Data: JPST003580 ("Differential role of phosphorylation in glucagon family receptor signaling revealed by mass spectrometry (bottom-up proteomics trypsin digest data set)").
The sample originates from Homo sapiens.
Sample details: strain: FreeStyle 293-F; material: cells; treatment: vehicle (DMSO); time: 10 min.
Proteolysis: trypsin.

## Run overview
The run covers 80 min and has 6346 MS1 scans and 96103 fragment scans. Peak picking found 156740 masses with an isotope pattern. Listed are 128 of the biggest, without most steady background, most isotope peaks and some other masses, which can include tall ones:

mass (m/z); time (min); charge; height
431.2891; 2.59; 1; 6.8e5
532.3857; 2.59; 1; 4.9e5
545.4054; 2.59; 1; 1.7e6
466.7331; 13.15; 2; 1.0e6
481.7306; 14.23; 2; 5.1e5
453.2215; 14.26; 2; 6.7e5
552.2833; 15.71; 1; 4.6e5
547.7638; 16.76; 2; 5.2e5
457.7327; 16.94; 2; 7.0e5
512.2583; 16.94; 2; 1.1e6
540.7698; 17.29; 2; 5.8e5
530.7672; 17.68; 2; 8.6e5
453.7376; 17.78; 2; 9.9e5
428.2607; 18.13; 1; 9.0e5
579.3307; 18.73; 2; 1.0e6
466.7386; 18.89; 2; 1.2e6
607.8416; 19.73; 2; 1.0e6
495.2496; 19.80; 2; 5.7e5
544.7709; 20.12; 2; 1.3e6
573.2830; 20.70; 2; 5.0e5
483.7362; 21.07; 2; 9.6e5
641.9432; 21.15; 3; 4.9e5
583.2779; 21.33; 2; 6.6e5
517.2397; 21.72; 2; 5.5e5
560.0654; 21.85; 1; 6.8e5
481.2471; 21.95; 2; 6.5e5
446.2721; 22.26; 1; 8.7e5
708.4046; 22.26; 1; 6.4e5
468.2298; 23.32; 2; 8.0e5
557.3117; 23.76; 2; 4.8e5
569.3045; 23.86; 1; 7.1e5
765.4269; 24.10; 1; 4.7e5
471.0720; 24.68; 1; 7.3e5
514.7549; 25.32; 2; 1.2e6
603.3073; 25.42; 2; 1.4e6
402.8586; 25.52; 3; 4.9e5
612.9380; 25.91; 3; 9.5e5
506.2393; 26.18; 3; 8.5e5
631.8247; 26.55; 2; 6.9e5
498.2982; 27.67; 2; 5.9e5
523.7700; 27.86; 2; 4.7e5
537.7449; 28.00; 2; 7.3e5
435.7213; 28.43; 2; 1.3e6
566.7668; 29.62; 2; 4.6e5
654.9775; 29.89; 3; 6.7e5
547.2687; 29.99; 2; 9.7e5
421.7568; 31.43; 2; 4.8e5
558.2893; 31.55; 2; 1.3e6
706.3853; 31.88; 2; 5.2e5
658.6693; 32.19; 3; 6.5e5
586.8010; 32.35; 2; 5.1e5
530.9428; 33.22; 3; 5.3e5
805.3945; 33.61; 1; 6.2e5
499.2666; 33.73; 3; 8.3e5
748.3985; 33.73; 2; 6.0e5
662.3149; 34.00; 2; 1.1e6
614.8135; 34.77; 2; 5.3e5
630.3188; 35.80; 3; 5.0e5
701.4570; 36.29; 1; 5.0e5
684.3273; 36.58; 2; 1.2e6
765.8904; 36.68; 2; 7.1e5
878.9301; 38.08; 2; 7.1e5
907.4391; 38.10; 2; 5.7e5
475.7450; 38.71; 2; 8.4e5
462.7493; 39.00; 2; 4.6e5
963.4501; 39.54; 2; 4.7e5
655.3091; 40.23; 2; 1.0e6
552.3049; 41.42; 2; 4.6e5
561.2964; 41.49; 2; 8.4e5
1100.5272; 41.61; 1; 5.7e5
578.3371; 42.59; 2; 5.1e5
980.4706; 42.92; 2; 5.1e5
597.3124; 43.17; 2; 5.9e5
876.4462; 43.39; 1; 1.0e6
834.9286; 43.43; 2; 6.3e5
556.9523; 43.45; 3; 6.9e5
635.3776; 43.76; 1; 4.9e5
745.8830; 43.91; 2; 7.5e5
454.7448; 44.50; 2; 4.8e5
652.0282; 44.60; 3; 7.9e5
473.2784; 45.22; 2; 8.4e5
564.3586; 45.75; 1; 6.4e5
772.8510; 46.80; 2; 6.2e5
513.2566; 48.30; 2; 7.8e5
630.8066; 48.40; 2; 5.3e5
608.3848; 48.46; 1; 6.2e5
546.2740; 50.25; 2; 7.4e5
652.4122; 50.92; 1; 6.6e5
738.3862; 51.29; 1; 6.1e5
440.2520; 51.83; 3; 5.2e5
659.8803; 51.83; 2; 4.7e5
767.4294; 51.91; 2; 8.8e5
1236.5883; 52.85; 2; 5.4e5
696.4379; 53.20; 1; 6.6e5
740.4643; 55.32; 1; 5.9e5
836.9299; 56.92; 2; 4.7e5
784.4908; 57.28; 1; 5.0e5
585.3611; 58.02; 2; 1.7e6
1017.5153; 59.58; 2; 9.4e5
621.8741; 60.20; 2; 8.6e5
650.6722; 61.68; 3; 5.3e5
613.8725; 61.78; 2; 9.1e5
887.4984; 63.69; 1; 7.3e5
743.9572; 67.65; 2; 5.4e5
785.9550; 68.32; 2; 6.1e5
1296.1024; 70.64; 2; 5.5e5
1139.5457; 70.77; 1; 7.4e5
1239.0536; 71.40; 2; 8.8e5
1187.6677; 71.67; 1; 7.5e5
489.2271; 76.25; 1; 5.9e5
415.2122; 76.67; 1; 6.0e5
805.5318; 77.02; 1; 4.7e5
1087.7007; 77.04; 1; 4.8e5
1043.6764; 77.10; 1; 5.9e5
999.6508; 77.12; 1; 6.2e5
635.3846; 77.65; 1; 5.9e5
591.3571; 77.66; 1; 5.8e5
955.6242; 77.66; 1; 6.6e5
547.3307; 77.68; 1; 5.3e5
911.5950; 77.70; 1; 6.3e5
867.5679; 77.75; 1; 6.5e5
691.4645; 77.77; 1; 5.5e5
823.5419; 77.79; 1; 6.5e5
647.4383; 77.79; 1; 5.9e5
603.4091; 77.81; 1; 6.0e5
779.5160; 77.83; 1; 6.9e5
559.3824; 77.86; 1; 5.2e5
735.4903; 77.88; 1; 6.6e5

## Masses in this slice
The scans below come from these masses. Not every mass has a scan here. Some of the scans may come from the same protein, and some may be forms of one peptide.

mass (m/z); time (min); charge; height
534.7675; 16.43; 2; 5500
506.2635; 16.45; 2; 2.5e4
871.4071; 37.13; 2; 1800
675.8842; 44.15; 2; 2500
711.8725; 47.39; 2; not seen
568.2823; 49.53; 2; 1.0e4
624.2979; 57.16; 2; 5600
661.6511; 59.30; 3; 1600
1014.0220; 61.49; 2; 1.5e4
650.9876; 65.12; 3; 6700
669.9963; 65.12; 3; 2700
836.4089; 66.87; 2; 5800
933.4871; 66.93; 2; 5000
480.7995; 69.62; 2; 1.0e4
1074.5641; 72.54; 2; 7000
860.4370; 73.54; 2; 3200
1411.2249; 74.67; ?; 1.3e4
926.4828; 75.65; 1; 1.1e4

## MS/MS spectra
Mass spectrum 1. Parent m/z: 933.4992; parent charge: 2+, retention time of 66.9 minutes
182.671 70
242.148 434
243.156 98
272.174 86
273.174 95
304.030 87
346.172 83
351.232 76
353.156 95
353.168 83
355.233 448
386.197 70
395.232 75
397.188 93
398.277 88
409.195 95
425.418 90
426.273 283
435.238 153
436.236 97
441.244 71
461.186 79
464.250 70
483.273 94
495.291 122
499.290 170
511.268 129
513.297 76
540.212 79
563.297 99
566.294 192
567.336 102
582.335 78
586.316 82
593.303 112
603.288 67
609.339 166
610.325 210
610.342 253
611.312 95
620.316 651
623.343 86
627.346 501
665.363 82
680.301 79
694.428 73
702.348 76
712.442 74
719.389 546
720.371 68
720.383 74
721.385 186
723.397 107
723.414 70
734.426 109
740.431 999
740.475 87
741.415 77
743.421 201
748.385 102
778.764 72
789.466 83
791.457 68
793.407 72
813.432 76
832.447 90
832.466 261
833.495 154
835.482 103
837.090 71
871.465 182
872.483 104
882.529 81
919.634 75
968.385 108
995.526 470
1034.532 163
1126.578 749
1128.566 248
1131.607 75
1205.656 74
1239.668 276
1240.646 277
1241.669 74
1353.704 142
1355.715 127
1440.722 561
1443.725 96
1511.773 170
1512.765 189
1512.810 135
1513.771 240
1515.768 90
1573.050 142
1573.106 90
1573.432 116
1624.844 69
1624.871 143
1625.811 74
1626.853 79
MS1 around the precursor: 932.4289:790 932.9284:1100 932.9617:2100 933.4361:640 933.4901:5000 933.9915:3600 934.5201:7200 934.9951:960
Likeliest peptide: (cam)-AIIASNIMYIVGQYPR [0.70]; another sequence or form [0.30]
Source protein: Exportin-1 (XPO1, O14980), if the peptide is right
Marked peaks:
mz,ion
272.17,y2 +PR
435.24,y3 +Y
563.30,y4 +Q
620.32,y5 +G
719.39,y6 +V
832.47,y7 +I
995.53,y8 +Y
1126.58,y9 +M
1239.67,y10 +I
1353.70,y11 +N
1440.72,y12 +S
1511.77,y13 +A
1624.84,y14 +I
242.15,b2 +(cam)-AI
355.23,b3 +I
426.27,b4 +A
513.30,b5 +S
627.35,b6 +N
740.43,b7 +I
871.47,b8 +M
1034.53,b9 +Y
603.29,y5-NH3
702.35,y6-NH3
495.29,b5-H2O
609.34,b6-H2O
610.33,b6-NH3
723.40,b7-NH3
398.28,a4
1512.77,y13 isotope
1513.77,y13 2nd isotope

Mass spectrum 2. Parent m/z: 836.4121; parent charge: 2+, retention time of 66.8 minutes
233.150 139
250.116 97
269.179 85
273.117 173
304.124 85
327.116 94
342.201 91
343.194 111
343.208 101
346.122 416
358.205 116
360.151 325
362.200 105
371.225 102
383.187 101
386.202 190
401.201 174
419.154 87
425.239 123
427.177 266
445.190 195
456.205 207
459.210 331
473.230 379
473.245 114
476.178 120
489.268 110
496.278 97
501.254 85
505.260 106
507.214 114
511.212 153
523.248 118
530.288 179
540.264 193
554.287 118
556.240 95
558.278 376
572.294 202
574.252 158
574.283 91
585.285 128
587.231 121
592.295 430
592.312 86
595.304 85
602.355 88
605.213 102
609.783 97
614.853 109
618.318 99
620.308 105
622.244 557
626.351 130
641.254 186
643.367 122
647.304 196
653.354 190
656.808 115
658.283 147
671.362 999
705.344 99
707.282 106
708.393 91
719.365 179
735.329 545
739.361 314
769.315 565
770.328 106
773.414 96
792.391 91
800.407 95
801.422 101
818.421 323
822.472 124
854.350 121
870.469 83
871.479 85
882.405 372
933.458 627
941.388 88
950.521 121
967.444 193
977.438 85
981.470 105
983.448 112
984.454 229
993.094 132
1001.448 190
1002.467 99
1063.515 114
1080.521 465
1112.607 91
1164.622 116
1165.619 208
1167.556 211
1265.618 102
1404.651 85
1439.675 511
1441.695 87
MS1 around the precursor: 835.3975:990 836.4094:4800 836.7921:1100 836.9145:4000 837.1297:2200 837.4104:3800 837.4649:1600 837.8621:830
Likeliest peptide: LLSEEVFDFSSGQIT [0.99]
Source protein: Exportin-1 (XPO1, O14980)
Marked peaks:
mz,ion
233.15,y2 +IT
505.26,y5 +SGQ
592.30,y6 +S
739.36,y7 +F
1001.45,y9 +FD
572.29,b5
671.36,b6 +V
818.42,b7 +F
933.46,b8 +D
1080.52,b9 +F
1167.56,b10 +S
1439.68,b13 +SGQ
343.19,y3-H2O
401.20,y4-NH3
574.28,y6-H2O
983.45,y9-H2O
425.24,b4-H2O
554.29,b5-H2O
653.35,b6-H2O
643.37,a6
346.12,int. SEE
360.15,int. SSGQ
386.20,int. SGQI
445.19,int. SEEV
459.21,int. LSEE

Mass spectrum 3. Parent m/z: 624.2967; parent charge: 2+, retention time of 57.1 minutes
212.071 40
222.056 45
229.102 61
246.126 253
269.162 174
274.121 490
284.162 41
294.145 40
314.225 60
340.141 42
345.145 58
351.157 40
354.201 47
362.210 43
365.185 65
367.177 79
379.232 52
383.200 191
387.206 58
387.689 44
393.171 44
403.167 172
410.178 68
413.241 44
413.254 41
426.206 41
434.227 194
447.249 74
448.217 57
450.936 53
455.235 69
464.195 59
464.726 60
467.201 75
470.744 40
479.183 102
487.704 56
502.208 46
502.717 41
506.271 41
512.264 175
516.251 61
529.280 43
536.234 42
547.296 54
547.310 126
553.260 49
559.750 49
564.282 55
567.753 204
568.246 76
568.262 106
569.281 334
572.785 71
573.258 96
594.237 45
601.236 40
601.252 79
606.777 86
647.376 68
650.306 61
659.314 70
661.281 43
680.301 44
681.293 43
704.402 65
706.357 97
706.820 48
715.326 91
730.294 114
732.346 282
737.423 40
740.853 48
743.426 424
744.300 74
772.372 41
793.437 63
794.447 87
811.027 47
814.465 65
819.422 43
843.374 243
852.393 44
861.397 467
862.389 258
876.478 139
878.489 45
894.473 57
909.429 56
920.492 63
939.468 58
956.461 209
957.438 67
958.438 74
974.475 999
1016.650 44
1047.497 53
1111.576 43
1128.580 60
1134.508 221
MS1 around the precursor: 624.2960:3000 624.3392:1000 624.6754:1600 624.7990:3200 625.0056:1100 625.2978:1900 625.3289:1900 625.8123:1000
Likeliest peptide: IC(cam)LEYWNHL [0.99]
Source protein: Exportin-1 (XPO1, O14980)
Marked peaks:
mz,ion
269.16,y2 +HL
383.20,y3 +N
569.28,y4 +W
732.35,y5 +Y
861.40,y6 +E
974.48,y7 +L
1134.51,y8 +C(cam)
567.75,y8 2+
274.12,b2 +IC(cam)
387.21,b3 +L
516.25,b4 +E
715.33,y5-NH3
843.37,y6-H2O
956.46,y7-H2O
957.44,y7-NH3
246.13,a2
403.17,int. C(cam)LE
464.20,int. YWN
601.25,int. YWNH
958.44,y7-NH3 isotope

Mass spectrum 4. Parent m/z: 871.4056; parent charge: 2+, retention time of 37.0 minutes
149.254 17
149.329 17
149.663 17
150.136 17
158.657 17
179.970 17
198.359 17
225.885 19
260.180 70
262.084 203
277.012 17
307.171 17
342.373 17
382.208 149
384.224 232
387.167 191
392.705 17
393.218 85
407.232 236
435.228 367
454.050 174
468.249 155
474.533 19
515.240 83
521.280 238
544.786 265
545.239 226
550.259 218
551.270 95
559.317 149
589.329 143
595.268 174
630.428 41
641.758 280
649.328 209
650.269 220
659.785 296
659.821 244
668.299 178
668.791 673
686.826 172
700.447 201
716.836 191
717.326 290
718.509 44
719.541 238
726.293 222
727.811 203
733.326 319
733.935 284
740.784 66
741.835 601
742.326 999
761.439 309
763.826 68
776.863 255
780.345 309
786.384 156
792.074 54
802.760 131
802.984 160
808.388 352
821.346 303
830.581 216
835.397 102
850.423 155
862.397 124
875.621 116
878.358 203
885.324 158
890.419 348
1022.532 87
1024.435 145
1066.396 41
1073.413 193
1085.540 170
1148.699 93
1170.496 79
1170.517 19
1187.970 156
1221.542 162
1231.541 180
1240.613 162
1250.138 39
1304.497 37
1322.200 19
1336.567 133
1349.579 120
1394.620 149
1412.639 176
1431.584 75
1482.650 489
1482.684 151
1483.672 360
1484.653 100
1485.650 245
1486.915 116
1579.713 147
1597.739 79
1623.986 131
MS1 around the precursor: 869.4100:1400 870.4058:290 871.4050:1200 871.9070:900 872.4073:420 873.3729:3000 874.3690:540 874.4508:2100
Likeliest peptide: unassigned

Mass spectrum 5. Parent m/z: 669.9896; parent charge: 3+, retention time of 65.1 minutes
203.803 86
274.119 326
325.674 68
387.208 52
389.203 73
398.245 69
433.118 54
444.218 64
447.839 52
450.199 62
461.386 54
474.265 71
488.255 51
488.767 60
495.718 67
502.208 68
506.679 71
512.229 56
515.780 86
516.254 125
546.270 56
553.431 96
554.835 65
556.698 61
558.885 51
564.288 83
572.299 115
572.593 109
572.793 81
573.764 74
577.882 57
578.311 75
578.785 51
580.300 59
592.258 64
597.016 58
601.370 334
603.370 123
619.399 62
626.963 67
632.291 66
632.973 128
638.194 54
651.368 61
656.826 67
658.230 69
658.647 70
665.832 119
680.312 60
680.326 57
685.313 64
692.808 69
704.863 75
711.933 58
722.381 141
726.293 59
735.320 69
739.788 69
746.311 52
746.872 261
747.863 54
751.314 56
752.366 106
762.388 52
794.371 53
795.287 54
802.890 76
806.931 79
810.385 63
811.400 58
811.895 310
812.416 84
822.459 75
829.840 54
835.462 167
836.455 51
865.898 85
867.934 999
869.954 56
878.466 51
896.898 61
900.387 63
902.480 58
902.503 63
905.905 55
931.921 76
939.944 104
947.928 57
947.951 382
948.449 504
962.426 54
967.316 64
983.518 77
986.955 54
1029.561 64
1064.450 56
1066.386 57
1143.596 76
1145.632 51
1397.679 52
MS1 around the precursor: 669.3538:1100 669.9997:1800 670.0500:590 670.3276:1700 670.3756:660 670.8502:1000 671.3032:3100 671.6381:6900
Compared with scan 3, the neutral mass is about 760.37 Da heavier. Shared peaks include scan 3's b2, b3 and b4. Shifted by that mass, divided by the ion's charge: scan 3's y8 2+ to 947.95 (y14 2+ here).
Likeliest peptide: IC(cam)LEYWNH(cam)LAAELYR [0.90]
Source protein: Exportin-1 (XPO1, O14980)
Marked peaks:
mz,ion
580.30,y4
722.38,y6 +AA
835.46,y7 +L
1029.56,y8 +H(cam)
1143.60,y9 +N
572.30,y9 2+
746.87,y11 2+ +YW
811.40,y12 2+ +E
867.93,y13 2+ +L
947.95,y14 2+ +C(cam)
274.12,b2 +IC(cam)
387.21,b3 +L
516.25,b4 +E
656.83,y10-NH3 2+
802.89,y12-NH3 2+
962.43,b7-NH3
488.26,a4
948.45,y14 2+ isotope

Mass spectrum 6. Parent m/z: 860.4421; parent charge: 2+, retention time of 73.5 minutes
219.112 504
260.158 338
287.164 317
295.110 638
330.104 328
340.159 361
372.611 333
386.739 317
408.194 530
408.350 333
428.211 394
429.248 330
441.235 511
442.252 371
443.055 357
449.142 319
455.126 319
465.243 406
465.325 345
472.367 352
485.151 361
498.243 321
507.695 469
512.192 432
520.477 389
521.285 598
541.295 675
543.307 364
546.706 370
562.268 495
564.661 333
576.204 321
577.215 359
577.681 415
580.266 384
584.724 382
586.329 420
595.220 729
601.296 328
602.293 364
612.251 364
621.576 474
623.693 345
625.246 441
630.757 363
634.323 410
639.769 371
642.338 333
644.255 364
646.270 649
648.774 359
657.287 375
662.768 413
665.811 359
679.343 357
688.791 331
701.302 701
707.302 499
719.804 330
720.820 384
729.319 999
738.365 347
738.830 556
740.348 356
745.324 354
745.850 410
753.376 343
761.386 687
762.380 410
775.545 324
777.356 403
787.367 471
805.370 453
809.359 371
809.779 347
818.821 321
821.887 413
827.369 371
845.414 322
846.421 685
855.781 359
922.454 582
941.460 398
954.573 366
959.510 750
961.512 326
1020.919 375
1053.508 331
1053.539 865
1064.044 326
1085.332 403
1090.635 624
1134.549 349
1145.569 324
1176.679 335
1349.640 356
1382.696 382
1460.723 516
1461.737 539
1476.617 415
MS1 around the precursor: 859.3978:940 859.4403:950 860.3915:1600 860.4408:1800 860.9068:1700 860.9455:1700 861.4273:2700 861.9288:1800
Likeliest peptide: YMLLPNQVWDSIIQ [0.35]; another sequence or form [0.65]
Source protein: Exportin-1 (XPO1, O14980), if the peptide is right
Marked peaks:
mz,ion
260.16,y2 +IQ
761.39,y6
295.11,b2 +YM
408.19,b3 +L
521.29,b4 +L
959.51,b8
1145.57,b9 +W
1460.72,b12 +DSI
1461.74,b12 isotope

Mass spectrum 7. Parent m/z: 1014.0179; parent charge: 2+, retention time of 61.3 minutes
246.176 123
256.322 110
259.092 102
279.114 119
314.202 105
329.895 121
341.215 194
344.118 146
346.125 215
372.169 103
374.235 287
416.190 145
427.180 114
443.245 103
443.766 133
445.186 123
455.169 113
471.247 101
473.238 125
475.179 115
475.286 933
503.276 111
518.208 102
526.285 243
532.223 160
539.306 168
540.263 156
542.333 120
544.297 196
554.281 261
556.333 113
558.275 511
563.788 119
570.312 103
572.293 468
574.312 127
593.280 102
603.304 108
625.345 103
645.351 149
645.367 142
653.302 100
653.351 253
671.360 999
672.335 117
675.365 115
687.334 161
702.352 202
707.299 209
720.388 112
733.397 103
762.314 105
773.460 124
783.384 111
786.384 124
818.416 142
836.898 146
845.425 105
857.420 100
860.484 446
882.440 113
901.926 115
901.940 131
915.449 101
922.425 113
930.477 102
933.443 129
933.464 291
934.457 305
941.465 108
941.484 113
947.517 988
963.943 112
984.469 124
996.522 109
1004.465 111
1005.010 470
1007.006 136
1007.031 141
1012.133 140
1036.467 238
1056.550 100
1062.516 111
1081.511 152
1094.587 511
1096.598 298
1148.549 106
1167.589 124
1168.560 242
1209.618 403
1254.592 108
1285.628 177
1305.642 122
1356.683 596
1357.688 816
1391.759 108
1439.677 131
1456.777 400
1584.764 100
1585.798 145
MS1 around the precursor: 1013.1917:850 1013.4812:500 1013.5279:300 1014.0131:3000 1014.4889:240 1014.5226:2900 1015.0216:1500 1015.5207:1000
Compared with scan 2, this peptide measures about 355.21 Da heavier. Recurring here: scan 2's b5, b6, b7, b8 and b13. Shifted by that mass: that scan's y5 to 860.48 (y8 here), y6 to 947.52 (y9 here), y7 to 1094.59 (y10 here), y9 to 1356.68 (y12 here).
Likeliest peptide: LLSEEVFDFSSGQITQVK [0.99]
Source protein: Exportin-1 (XPO1, O14980)
Marked peaks:
mz,ion
374.24,y3 +QVK
475.29,y4 +T
773.46,y7 +GQI
860.48,y8 +S
947.52,y9 +S
1094.59,y10 +F
1209.62,y11 +D
1356.68,y12 +F
1584.76,y14 +EV
857.42,y15 2+ +E
314.20,b3 +LLS
443.25,b4 +E
572.29,b5 +E
671.36,b6 +V
818.42,b7 +F
933.46,b8 +D
1254.59,b11 +FSS
1439.68,b13 +GQ
930.48,y9-NH3
554.28,b5-H2O
653.35,b6-H2O
915.45,b8-H2O
1062.52,b9-H2O
544.30,a5
1005.01,parent-H2O 2+
259.09,int. EE
346.13,int. SEE
1357.69,y12 isotope

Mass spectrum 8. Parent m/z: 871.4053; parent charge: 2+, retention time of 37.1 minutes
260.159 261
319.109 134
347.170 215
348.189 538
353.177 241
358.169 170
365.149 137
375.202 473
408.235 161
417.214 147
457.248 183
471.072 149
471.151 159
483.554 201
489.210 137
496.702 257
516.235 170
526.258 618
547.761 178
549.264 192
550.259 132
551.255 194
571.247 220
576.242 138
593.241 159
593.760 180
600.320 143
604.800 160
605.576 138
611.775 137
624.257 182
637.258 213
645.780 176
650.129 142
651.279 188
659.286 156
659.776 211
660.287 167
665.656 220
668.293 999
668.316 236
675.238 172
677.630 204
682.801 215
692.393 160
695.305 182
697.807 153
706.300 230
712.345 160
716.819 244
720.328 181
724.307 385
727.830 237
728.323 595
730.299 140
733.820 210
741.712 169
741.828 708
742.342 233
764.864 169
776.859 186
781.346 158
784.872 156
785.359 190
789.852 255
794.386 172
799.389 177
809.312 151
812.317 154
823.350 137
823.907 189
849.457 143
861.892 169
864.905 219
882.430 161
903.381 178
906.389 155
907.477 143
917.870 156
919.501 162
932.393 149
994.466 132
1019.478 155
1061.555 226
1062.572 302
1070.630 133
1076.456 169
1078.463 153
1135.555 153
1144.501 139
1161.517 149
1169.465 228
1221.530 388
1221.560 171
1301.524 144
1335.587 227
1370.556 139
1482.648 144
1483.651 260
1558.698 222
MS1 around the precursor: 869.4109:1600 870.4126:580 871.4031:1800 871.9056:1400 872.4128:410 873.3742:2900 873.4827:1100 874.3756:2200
Likeliest peptide: unknown

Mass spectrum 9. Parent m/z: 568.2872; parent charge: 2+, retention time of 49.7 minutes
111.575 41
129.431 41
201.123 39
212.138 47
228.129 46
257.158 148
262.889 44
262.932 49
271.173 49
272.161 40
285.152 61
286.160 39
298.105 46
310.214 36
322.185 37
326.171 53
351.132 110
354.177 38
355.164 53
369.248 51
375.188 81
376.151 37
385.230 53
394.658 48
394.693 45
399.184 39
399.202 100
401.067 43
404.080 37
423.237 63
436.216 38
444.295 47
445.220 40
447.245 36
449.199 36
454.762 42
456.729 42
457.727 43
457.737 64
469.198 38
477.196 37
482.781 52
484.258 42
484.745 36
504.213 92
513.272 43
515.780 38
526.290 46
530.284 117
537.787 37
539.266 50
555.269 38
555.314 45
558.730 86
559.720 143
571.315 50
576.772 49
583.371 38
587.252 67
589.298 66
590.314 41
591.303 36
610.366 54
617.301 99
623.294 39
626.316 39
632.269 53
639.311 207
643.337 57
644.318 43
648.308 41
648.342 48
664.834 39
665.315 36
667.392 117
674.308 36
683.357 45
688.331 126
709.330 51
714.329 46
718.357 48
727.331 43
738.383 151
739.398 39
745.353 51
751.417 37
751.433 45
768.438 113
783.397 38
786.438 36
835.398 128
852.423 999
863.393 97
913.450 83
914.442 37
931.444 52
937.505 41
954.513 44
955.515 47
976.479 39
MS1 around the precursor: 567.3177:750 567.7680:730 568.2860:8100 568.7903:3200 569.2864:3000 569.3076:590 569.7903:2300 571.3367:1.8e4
Likeliest peptide: C(cam)LTEIAGVSVS [0.35]; another sequence or form [0.65]
Source protein: Exportin-1 (XPO1, O14980), if the peptide is right
Marked peaks:
mz,ion
504.21,b4
617.30,b5 +I
688.33,b6 +A
745.35,b7 +G
931.44,b9 +VS
727.33,b7-H2O
913.45,b9-H2O
589.30,a5

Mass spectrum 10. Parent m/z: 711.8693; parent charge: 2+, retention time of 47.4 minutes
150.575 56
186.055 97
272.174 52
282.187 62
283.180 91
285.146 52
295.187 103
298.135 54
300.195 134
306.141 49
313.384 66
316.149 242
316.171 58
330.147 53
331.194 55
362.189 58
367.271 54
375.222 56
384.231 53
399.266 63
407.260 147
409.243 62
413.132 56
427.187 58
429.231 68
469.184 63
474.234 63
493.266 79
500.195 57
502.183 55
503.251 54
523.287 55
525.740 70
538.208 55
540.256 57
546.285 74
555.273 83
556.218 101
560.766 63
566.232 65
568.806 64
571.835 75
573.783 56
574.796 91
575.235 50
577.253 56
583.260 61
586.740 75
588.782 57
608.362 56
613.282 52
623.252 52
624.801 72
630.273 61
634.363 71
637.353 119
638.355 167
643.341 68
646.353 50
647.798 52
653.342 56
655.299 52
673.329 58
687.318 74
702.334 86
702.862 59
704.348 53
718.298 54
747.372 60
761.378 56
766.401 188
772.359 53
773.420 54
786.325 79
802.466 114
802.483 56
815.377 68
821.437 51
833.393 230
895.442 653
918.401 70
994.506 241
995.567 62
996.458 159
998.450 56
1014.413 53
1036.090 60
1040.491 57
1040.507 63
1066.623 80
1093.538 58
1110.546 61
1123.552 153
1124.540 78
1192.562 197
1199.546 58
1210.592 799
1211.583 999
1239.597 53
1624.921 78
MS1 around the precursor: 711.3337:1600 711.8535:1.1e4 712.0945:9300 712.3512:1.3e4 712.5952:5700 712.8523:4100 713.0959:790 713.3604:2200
Likeliest peptide: LVSEVEETEIFK [0.99]
Source protein: Exportin-1 (XPO1, O14980)
Marked peaks:
mz,ion
407.26,y3 +IFK
637.35,y5 +TE
766.40,y6 +E
895.44,y7 +E
994.51,y8 +V
1123.55,y9 +E
1210.59,y10 +S
300.20,b3 +LVS
429.23,b4 +E
1192.56,y10-H2O
998.45,b9-H2O
702.86,parent-H2O 2+
316.15,int. VSE

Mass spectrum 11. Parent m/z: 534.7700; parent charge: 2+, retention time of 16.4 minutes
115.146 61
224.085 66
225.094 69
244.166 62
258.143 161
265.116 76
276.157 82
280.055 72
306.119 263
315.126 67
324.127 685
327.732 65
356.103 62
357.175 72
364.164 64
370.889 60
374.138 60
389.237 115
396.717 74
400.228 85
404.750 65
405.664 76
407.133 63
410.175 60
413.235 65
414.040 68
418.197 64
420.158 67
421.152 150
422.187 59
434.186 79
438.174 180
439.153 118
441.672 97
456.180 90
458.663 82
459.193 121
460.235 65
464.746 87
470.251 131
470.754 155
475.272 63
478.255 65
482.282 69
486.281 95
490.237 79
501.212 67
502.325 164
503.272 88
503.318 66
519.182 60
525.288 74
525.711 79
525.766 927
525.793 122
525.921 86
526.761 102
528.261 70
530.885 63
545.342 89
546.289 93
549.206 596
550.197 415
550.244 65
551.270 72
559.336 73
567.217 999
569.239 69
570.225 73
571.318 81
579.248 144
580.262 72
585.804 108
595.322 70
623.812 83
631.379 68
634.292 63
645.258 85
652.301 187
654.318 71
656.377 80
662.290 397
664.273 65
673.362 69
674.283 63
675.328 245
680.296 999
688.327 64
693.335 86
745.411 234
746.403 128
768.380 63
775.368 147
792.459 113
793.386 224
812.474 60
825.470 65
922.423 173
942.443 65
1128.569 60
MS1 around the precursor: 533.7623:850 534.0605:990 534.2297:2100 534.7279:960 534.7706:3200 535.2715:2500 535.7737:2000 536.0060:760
Likeliest peptide: EH(cam)DQLIEK [0.60]; (cam)-EHDQLIEK [0.10]; another sequence or form [0.30]
The fragments leave the site open.
Source protein: Exportin-1 (XPO1, O14980), if the peptide is right
Marked peaks, assuming the first:
mz,ion
276.16,y2 +EK
389.24,y3 +I
502.33,y4 +L
745.41,y6 +DQ
470.25,y7 2+ +H(cam)
324.13,b2 +EH(cam)
439.15,b3 +D
567.22,b4 +Q
680.30,b5 +L
793.39,b6 +I
922.42,b7 +E
258.14,y2-H2O
306.12,b2-H2O
421.15,b3-H2O
549.21,b4-H2O
550.20,b4-NH3
662.29,b5-H2O
775.37,b6-H2O
525.77,parent-H2O 2+
357.18,int. DQL
438.17,int. H(cam)DQ
470.75,y7 2+ isotope

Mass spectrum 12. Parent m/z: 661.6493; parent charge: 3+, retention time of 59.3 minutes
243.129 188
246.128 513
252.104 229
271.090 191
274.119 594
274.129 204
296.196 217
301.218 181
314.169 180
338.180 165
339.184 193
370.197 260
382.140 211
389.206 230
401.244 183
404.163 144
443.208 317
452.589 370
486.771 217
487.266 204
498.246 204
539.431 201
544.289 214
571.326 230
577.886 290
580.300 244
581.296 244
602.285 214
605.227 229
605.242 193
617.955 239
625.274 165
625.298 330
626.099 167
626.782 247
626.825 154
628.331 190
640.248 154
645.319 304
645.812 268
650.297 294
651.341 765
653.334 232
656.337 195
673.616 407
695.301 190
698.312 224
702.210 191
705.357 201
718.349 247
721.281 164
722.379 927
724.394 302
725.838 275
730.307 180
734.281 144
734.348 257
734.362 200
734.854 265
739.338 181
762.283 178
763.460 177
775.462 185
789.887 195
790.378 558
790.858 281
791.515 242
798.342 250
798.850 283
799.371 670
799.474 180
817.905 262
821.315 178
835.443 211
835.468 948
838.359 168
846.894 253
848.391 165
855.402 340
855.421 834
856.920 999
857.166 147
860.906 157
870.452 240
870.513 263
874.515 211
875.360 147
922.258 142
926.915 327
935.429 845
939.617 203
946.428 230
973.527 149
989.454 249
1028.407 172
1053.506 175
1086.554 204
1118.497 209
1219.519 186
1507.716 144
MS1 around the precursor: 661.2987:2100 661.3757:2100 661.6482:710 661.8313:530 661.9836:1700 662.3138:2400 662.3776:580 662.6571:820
Against scan 5, this peptide measures about 25.02 Da lighter. Recurring here: that scan's b2, y4, y6 and y7. Moved by the same mass, divided by the ion's charge: that scan's y11 2+ to 734.35, y13 2+ to 855.42, y14 2+ to 935.43.
Likeliest peptide: IC(cam)LEYW(diox)NHLAAELYR [0.85]; another sequence or form [0.15]
Source protein: Exportin-1 (XPO1, O14980)
Marked peaks:
mz,ion
338.18,y2 +YR
580.30,y4 +EL
651.34,y5 +A
722.38,y6 +A
835.47,y7 +L
486.77,y8 2+ +H
1086.55,y9 +N
734.35,y11 2+ +YW(diox)
855.42,y13 2+ +LE
935.43,y14 2+ +C(cam)
274.12,b2 +IC(cam)
705.36,y6-NH3
725.84,y11-NH3 2+
846.89,y13-NH3 2+
926.92,y14-NH3 2+
498.25,b4-H2O
246.13,a2
314.17,int. AEL
734.85,y11 2+ isotope

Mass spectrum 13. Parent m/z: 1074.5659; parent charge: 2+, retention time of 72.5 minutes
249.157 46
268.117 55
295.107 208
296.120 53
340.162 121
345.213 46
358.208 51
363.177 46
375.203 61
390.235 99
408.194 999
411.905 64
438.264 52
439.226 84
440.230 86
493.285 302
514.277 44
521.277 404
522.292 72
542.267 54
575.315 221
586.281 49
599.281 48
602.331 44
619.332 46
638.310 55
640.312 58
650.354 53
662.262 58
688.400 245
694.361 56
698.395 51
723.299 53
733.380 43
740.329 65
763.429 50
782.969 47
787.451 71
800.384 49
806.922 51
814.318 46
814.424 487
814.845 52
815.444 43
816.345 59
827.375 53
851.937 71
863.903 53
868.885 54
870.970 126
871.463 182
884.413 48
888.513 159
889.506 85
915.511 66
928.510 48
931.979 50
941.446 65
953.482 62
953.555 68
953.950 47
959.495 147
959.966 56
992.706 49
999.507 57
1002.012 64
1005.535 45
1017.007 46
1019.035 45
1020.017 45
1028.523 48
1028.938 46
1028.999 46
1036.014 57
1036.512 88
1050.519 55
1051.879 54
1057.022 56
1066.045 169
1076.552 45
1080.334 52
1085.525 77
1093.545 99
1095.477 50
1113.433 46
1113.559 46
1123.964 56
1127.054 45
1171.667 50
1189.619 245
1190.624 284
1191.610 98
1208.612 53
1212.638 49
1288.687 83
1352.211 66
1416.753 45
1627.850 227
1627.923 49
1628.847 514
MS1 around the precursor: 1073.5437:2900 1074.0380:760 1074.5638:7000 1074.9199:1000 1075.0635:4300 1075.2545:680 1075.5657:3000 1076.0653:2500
Likeliest peptide: YMLLPNQVWDSIIQQATK [0.99]
Source protein: Exportin-1 (XPO1, O14980)
Marked peaks:
mz,ion
575.32,y5
688.40,y6 +I
888.51,y8 +SI
1189.62,y10 +WD
1288.69,y11 +V
1416.75,y12 +Q
1627.85,y14 +PN
814.42,y14 2+
870.97,y15 2+ +L
295.11,b2 +YM
408.19,b3 +L
521.28,b4 +L
959.50,b8
493.29,a4
1066.05,parent-NH3 2+
340.16,int. PNQ
439.23,int. PNQV
1190.62,y10 isotope

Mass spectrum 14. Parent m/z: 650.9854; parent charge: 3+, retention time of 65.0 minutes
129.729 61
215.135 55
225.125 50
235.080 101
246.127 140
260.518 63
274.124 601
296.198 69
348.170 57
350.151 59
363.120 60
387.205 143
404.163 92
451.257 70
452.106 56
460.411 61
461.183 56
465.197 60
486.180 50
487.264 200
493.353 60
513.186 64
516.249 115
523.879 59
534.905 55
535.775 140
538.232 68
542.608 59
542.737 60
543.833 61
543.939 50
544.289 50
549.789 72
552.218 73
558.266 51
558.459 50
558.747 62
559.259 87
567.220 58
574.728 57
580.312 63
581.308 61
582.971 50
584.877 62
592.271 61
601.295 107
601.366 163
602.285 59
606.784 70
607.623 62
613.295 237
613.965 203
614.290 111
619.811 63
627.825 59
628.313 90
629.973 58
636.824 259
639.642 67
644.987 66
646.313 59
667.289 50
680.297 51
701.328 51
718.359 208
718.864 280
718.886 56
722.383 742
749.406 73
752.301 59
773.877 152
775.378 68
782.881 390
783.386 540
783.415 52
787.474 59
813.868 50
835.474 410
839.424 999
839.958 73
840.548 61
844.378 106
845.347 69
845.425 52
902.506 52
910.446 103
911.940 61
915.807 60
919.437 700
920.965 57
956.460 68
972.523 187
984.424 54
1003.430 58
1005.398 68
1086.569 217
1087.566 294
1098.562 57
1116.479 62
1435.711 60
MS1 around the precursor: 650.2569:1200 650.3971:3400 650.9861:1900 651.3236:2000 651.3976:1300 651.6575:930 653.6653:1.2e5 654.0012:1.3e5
Relative to scan 5, the neutral mass is about 57.01 Da lighter. Recurring here: scan 5's b2, b3, b4, y4, y6 and y7. Shifted by that mass, divided by the ion's charge: scan 5's y9 to 1086.57, y11 2+ to 718.36, y12 2+ to 782.88, y13 2+ to 839.42, y14 2+ to 919.44.
Likeliest peptide: IC(cam)LEYWNHLAAELYR [0.99]
Source protein: Exportin-1 (XPO1, O14980)
Marked peaks:
mz,ion
580.31,y4
722.38,y6 +AA
835.47,y7 +L
972.52,y8 +H
1086.57,y9 +N
636.82,y10 2+ +W
1435.71,y11 +Y
718.36,y11 2+
782.88,y12 2+ +E
839.42,y13 2+ +L
919.44,y14 2+ +C(cam)
613.30,y14 3+
274.12,b2 +IC(cam)
387.21,b3 +L
516.25,b4 +E
1116.48,b8
558.75,b8 2+
627.83,y10-H2O 2+
628.31,y10-NH3 2+
773.88,y12-H2O 2+
910.45,y14-H2O 2+
606.78,b9-NH3 2+
246.13,a2
644.99,parent-H2O 3+
350.15,int. YW
718.86,y11 2+ isotope
783.39,y12 2+ isotope
1087.57,y9 isotope

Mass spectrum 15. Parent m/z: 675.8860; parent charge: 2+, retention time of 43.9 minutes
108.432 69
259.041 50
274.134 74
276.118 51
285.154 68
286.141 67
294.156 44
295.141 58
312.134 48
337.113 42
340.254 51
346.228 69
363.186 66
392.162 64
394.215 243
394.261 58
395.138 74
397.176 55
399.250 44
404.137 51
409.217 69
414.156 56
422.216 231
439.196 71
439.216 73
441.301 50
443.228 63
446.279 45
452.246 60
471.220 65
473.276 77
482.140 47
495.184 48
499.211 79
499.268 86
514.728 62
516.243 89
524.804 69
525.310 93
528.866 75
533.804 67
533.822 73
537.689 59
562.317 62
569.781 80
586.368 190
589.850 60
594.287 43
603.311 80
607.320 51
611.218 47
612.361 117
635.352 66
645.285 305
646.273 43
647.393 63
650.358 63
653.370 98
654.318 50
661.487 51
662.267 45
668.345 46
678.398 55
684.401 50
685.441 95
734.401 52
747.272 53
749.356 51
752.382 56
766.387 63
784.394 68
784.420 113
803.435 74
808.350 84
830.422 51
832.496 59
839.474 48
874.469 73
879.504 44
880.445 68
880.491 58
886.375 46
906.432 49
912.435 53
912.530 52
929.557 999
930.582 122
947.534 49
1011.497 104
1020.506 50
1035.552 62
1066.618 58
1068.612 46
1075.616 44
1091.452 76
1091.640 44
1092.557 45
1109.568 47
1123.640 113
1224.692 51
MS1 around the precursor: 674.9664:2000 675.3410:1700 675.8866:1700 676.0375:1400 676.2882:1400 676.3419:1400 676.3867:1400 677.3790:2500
Likeliest peptide: (cam)-AVGHPFVIQLGR [0.70]; another sequence or form [0.30]
Source protein: Exportin-1 (XPO1, O14980), if the peptide is right
Marked peaks:
mz,ion
473.28,y4
586.37,y5 +I
685.44,y6 +V
832.50,y7 +F
929.56,y8 +P
1066.62,y9 +H
533.80,y9 2+
1123.64,y10 +G
562.32,y10 2+
285.15,b3 +(cam)-AVG
422.22,b4 +H
912.53,y8-NH3
294.16,int. VGH

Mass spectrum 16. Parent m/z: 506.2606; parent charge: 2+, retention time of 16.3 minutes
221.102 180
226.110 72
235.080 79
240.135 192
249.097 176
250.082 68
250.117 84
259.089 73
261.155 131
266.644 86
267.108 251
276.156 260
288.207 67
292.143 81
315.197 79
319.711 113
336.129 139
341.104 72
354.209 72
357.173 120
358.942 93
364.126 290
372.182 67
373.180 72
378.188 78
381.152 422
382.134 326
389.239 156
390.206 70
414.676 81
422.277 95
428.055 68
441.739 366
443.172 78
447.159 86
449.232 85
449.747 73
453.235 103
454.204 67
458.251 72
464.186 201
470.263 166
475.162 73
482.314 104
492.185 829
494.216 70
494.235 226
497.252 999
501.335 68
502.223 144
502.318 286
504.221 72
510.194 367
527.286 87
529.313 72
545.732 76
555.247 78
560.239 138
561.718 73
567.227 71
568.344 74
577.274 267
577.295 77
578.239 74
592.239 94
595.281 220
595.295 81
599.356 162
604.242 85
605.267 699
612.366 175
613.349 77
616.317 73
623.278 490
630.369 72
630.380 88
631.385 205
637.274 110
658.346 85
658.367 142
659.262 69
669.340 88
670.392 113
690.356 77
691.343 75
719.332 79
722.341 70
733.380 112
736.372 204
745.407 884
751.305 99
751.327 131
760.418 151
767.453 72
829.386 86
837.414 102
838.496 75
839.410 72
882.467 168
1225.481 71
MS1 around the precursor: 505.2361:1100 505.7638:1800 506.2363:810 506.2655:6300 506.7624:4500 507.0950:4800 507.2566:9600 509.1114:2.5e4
Likeliest peptide: EHDQLIEK [0.99]
Source protein: Exportin-1 (XPO1, O14980)
Marked peaks:
mz,ion
276.16,y2 +EK
389.24,y3 +I
502.32,y4 +L
630.38,y5 +Q
745.41,y6 +D
882.47,y7 +H
441.74,y7 2+
267.11,b2 +EH
382.13,b3 +D
510.19,b4 +Q
623.28,b5 +L
612.37,y5-H2O
613.35,y5-NH3
249.10,b2-H2O
364.13,b3-H2O
492.19,b4-H2O
605.27,b5-H2O
719.33,b6-NH3
595.28,a5
497.25,parent-H2O 2+
381.15,int. HDQ
470.26,int. DQLI
494.24,int. HDQL

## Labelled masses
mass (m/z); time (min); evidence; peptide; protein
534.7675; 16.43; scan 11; EH(cam)DQLIEK (uncertain); XPO1, if the peptide is right
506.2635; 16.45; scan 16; EHDQLIEK; XPO1
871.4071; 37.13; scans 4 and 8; no label; -
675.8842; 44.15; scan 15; (cam)-AVGHPFVIQLGR (uncertain); XPO1, if the peptide is right
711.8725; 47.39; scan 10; LVSEVEETEIFK; XPO1
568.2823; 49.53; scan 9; C(cam)LTEIAGVSVS (only a guess); XPO1, if the peptide is right
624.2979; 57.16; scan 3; IC(cam)LEYWNHL; XPO1
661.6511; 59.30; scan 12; IC(cam)LEYW(diox)NHLAAELYR; XPO1
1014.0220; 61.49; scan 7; LLSEEVFDFSSGQITQVK; XPO1
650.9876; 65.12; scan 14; IC(cam)LEYWNHLAAELYR; XPO1
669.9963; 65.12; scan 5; IC(cam)LEYWNH(cam)LAAELYR; XPO1
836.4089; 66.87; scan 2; LLSEEVFDFSSGQIT; XPO1
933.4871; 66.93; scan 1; (cam)-AIIASNIMYIVGQYPR (uncertain); XPO1, if the peptide is right
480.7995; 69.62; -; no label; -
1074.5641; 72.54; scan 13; YMLLPNQVWDSIIQQATK; XPO1
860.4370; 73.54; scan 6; YMLLPNQVWDSIIQ (only a guess); XPO1, if the peptide is right
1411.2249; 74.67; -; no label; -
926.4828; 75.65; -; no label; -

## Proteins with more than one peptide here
- Scans 2, 3, 5, 7, 10, 12, 13, 14 and 16: 7 peptides of Exportin-1 (XPO1, O14980). These scans cover residues 173-190, 332-339, 356-382 and 657-674 of its 1071 residues. Scans 1, 6, 9, 11 and 15 may belong here too.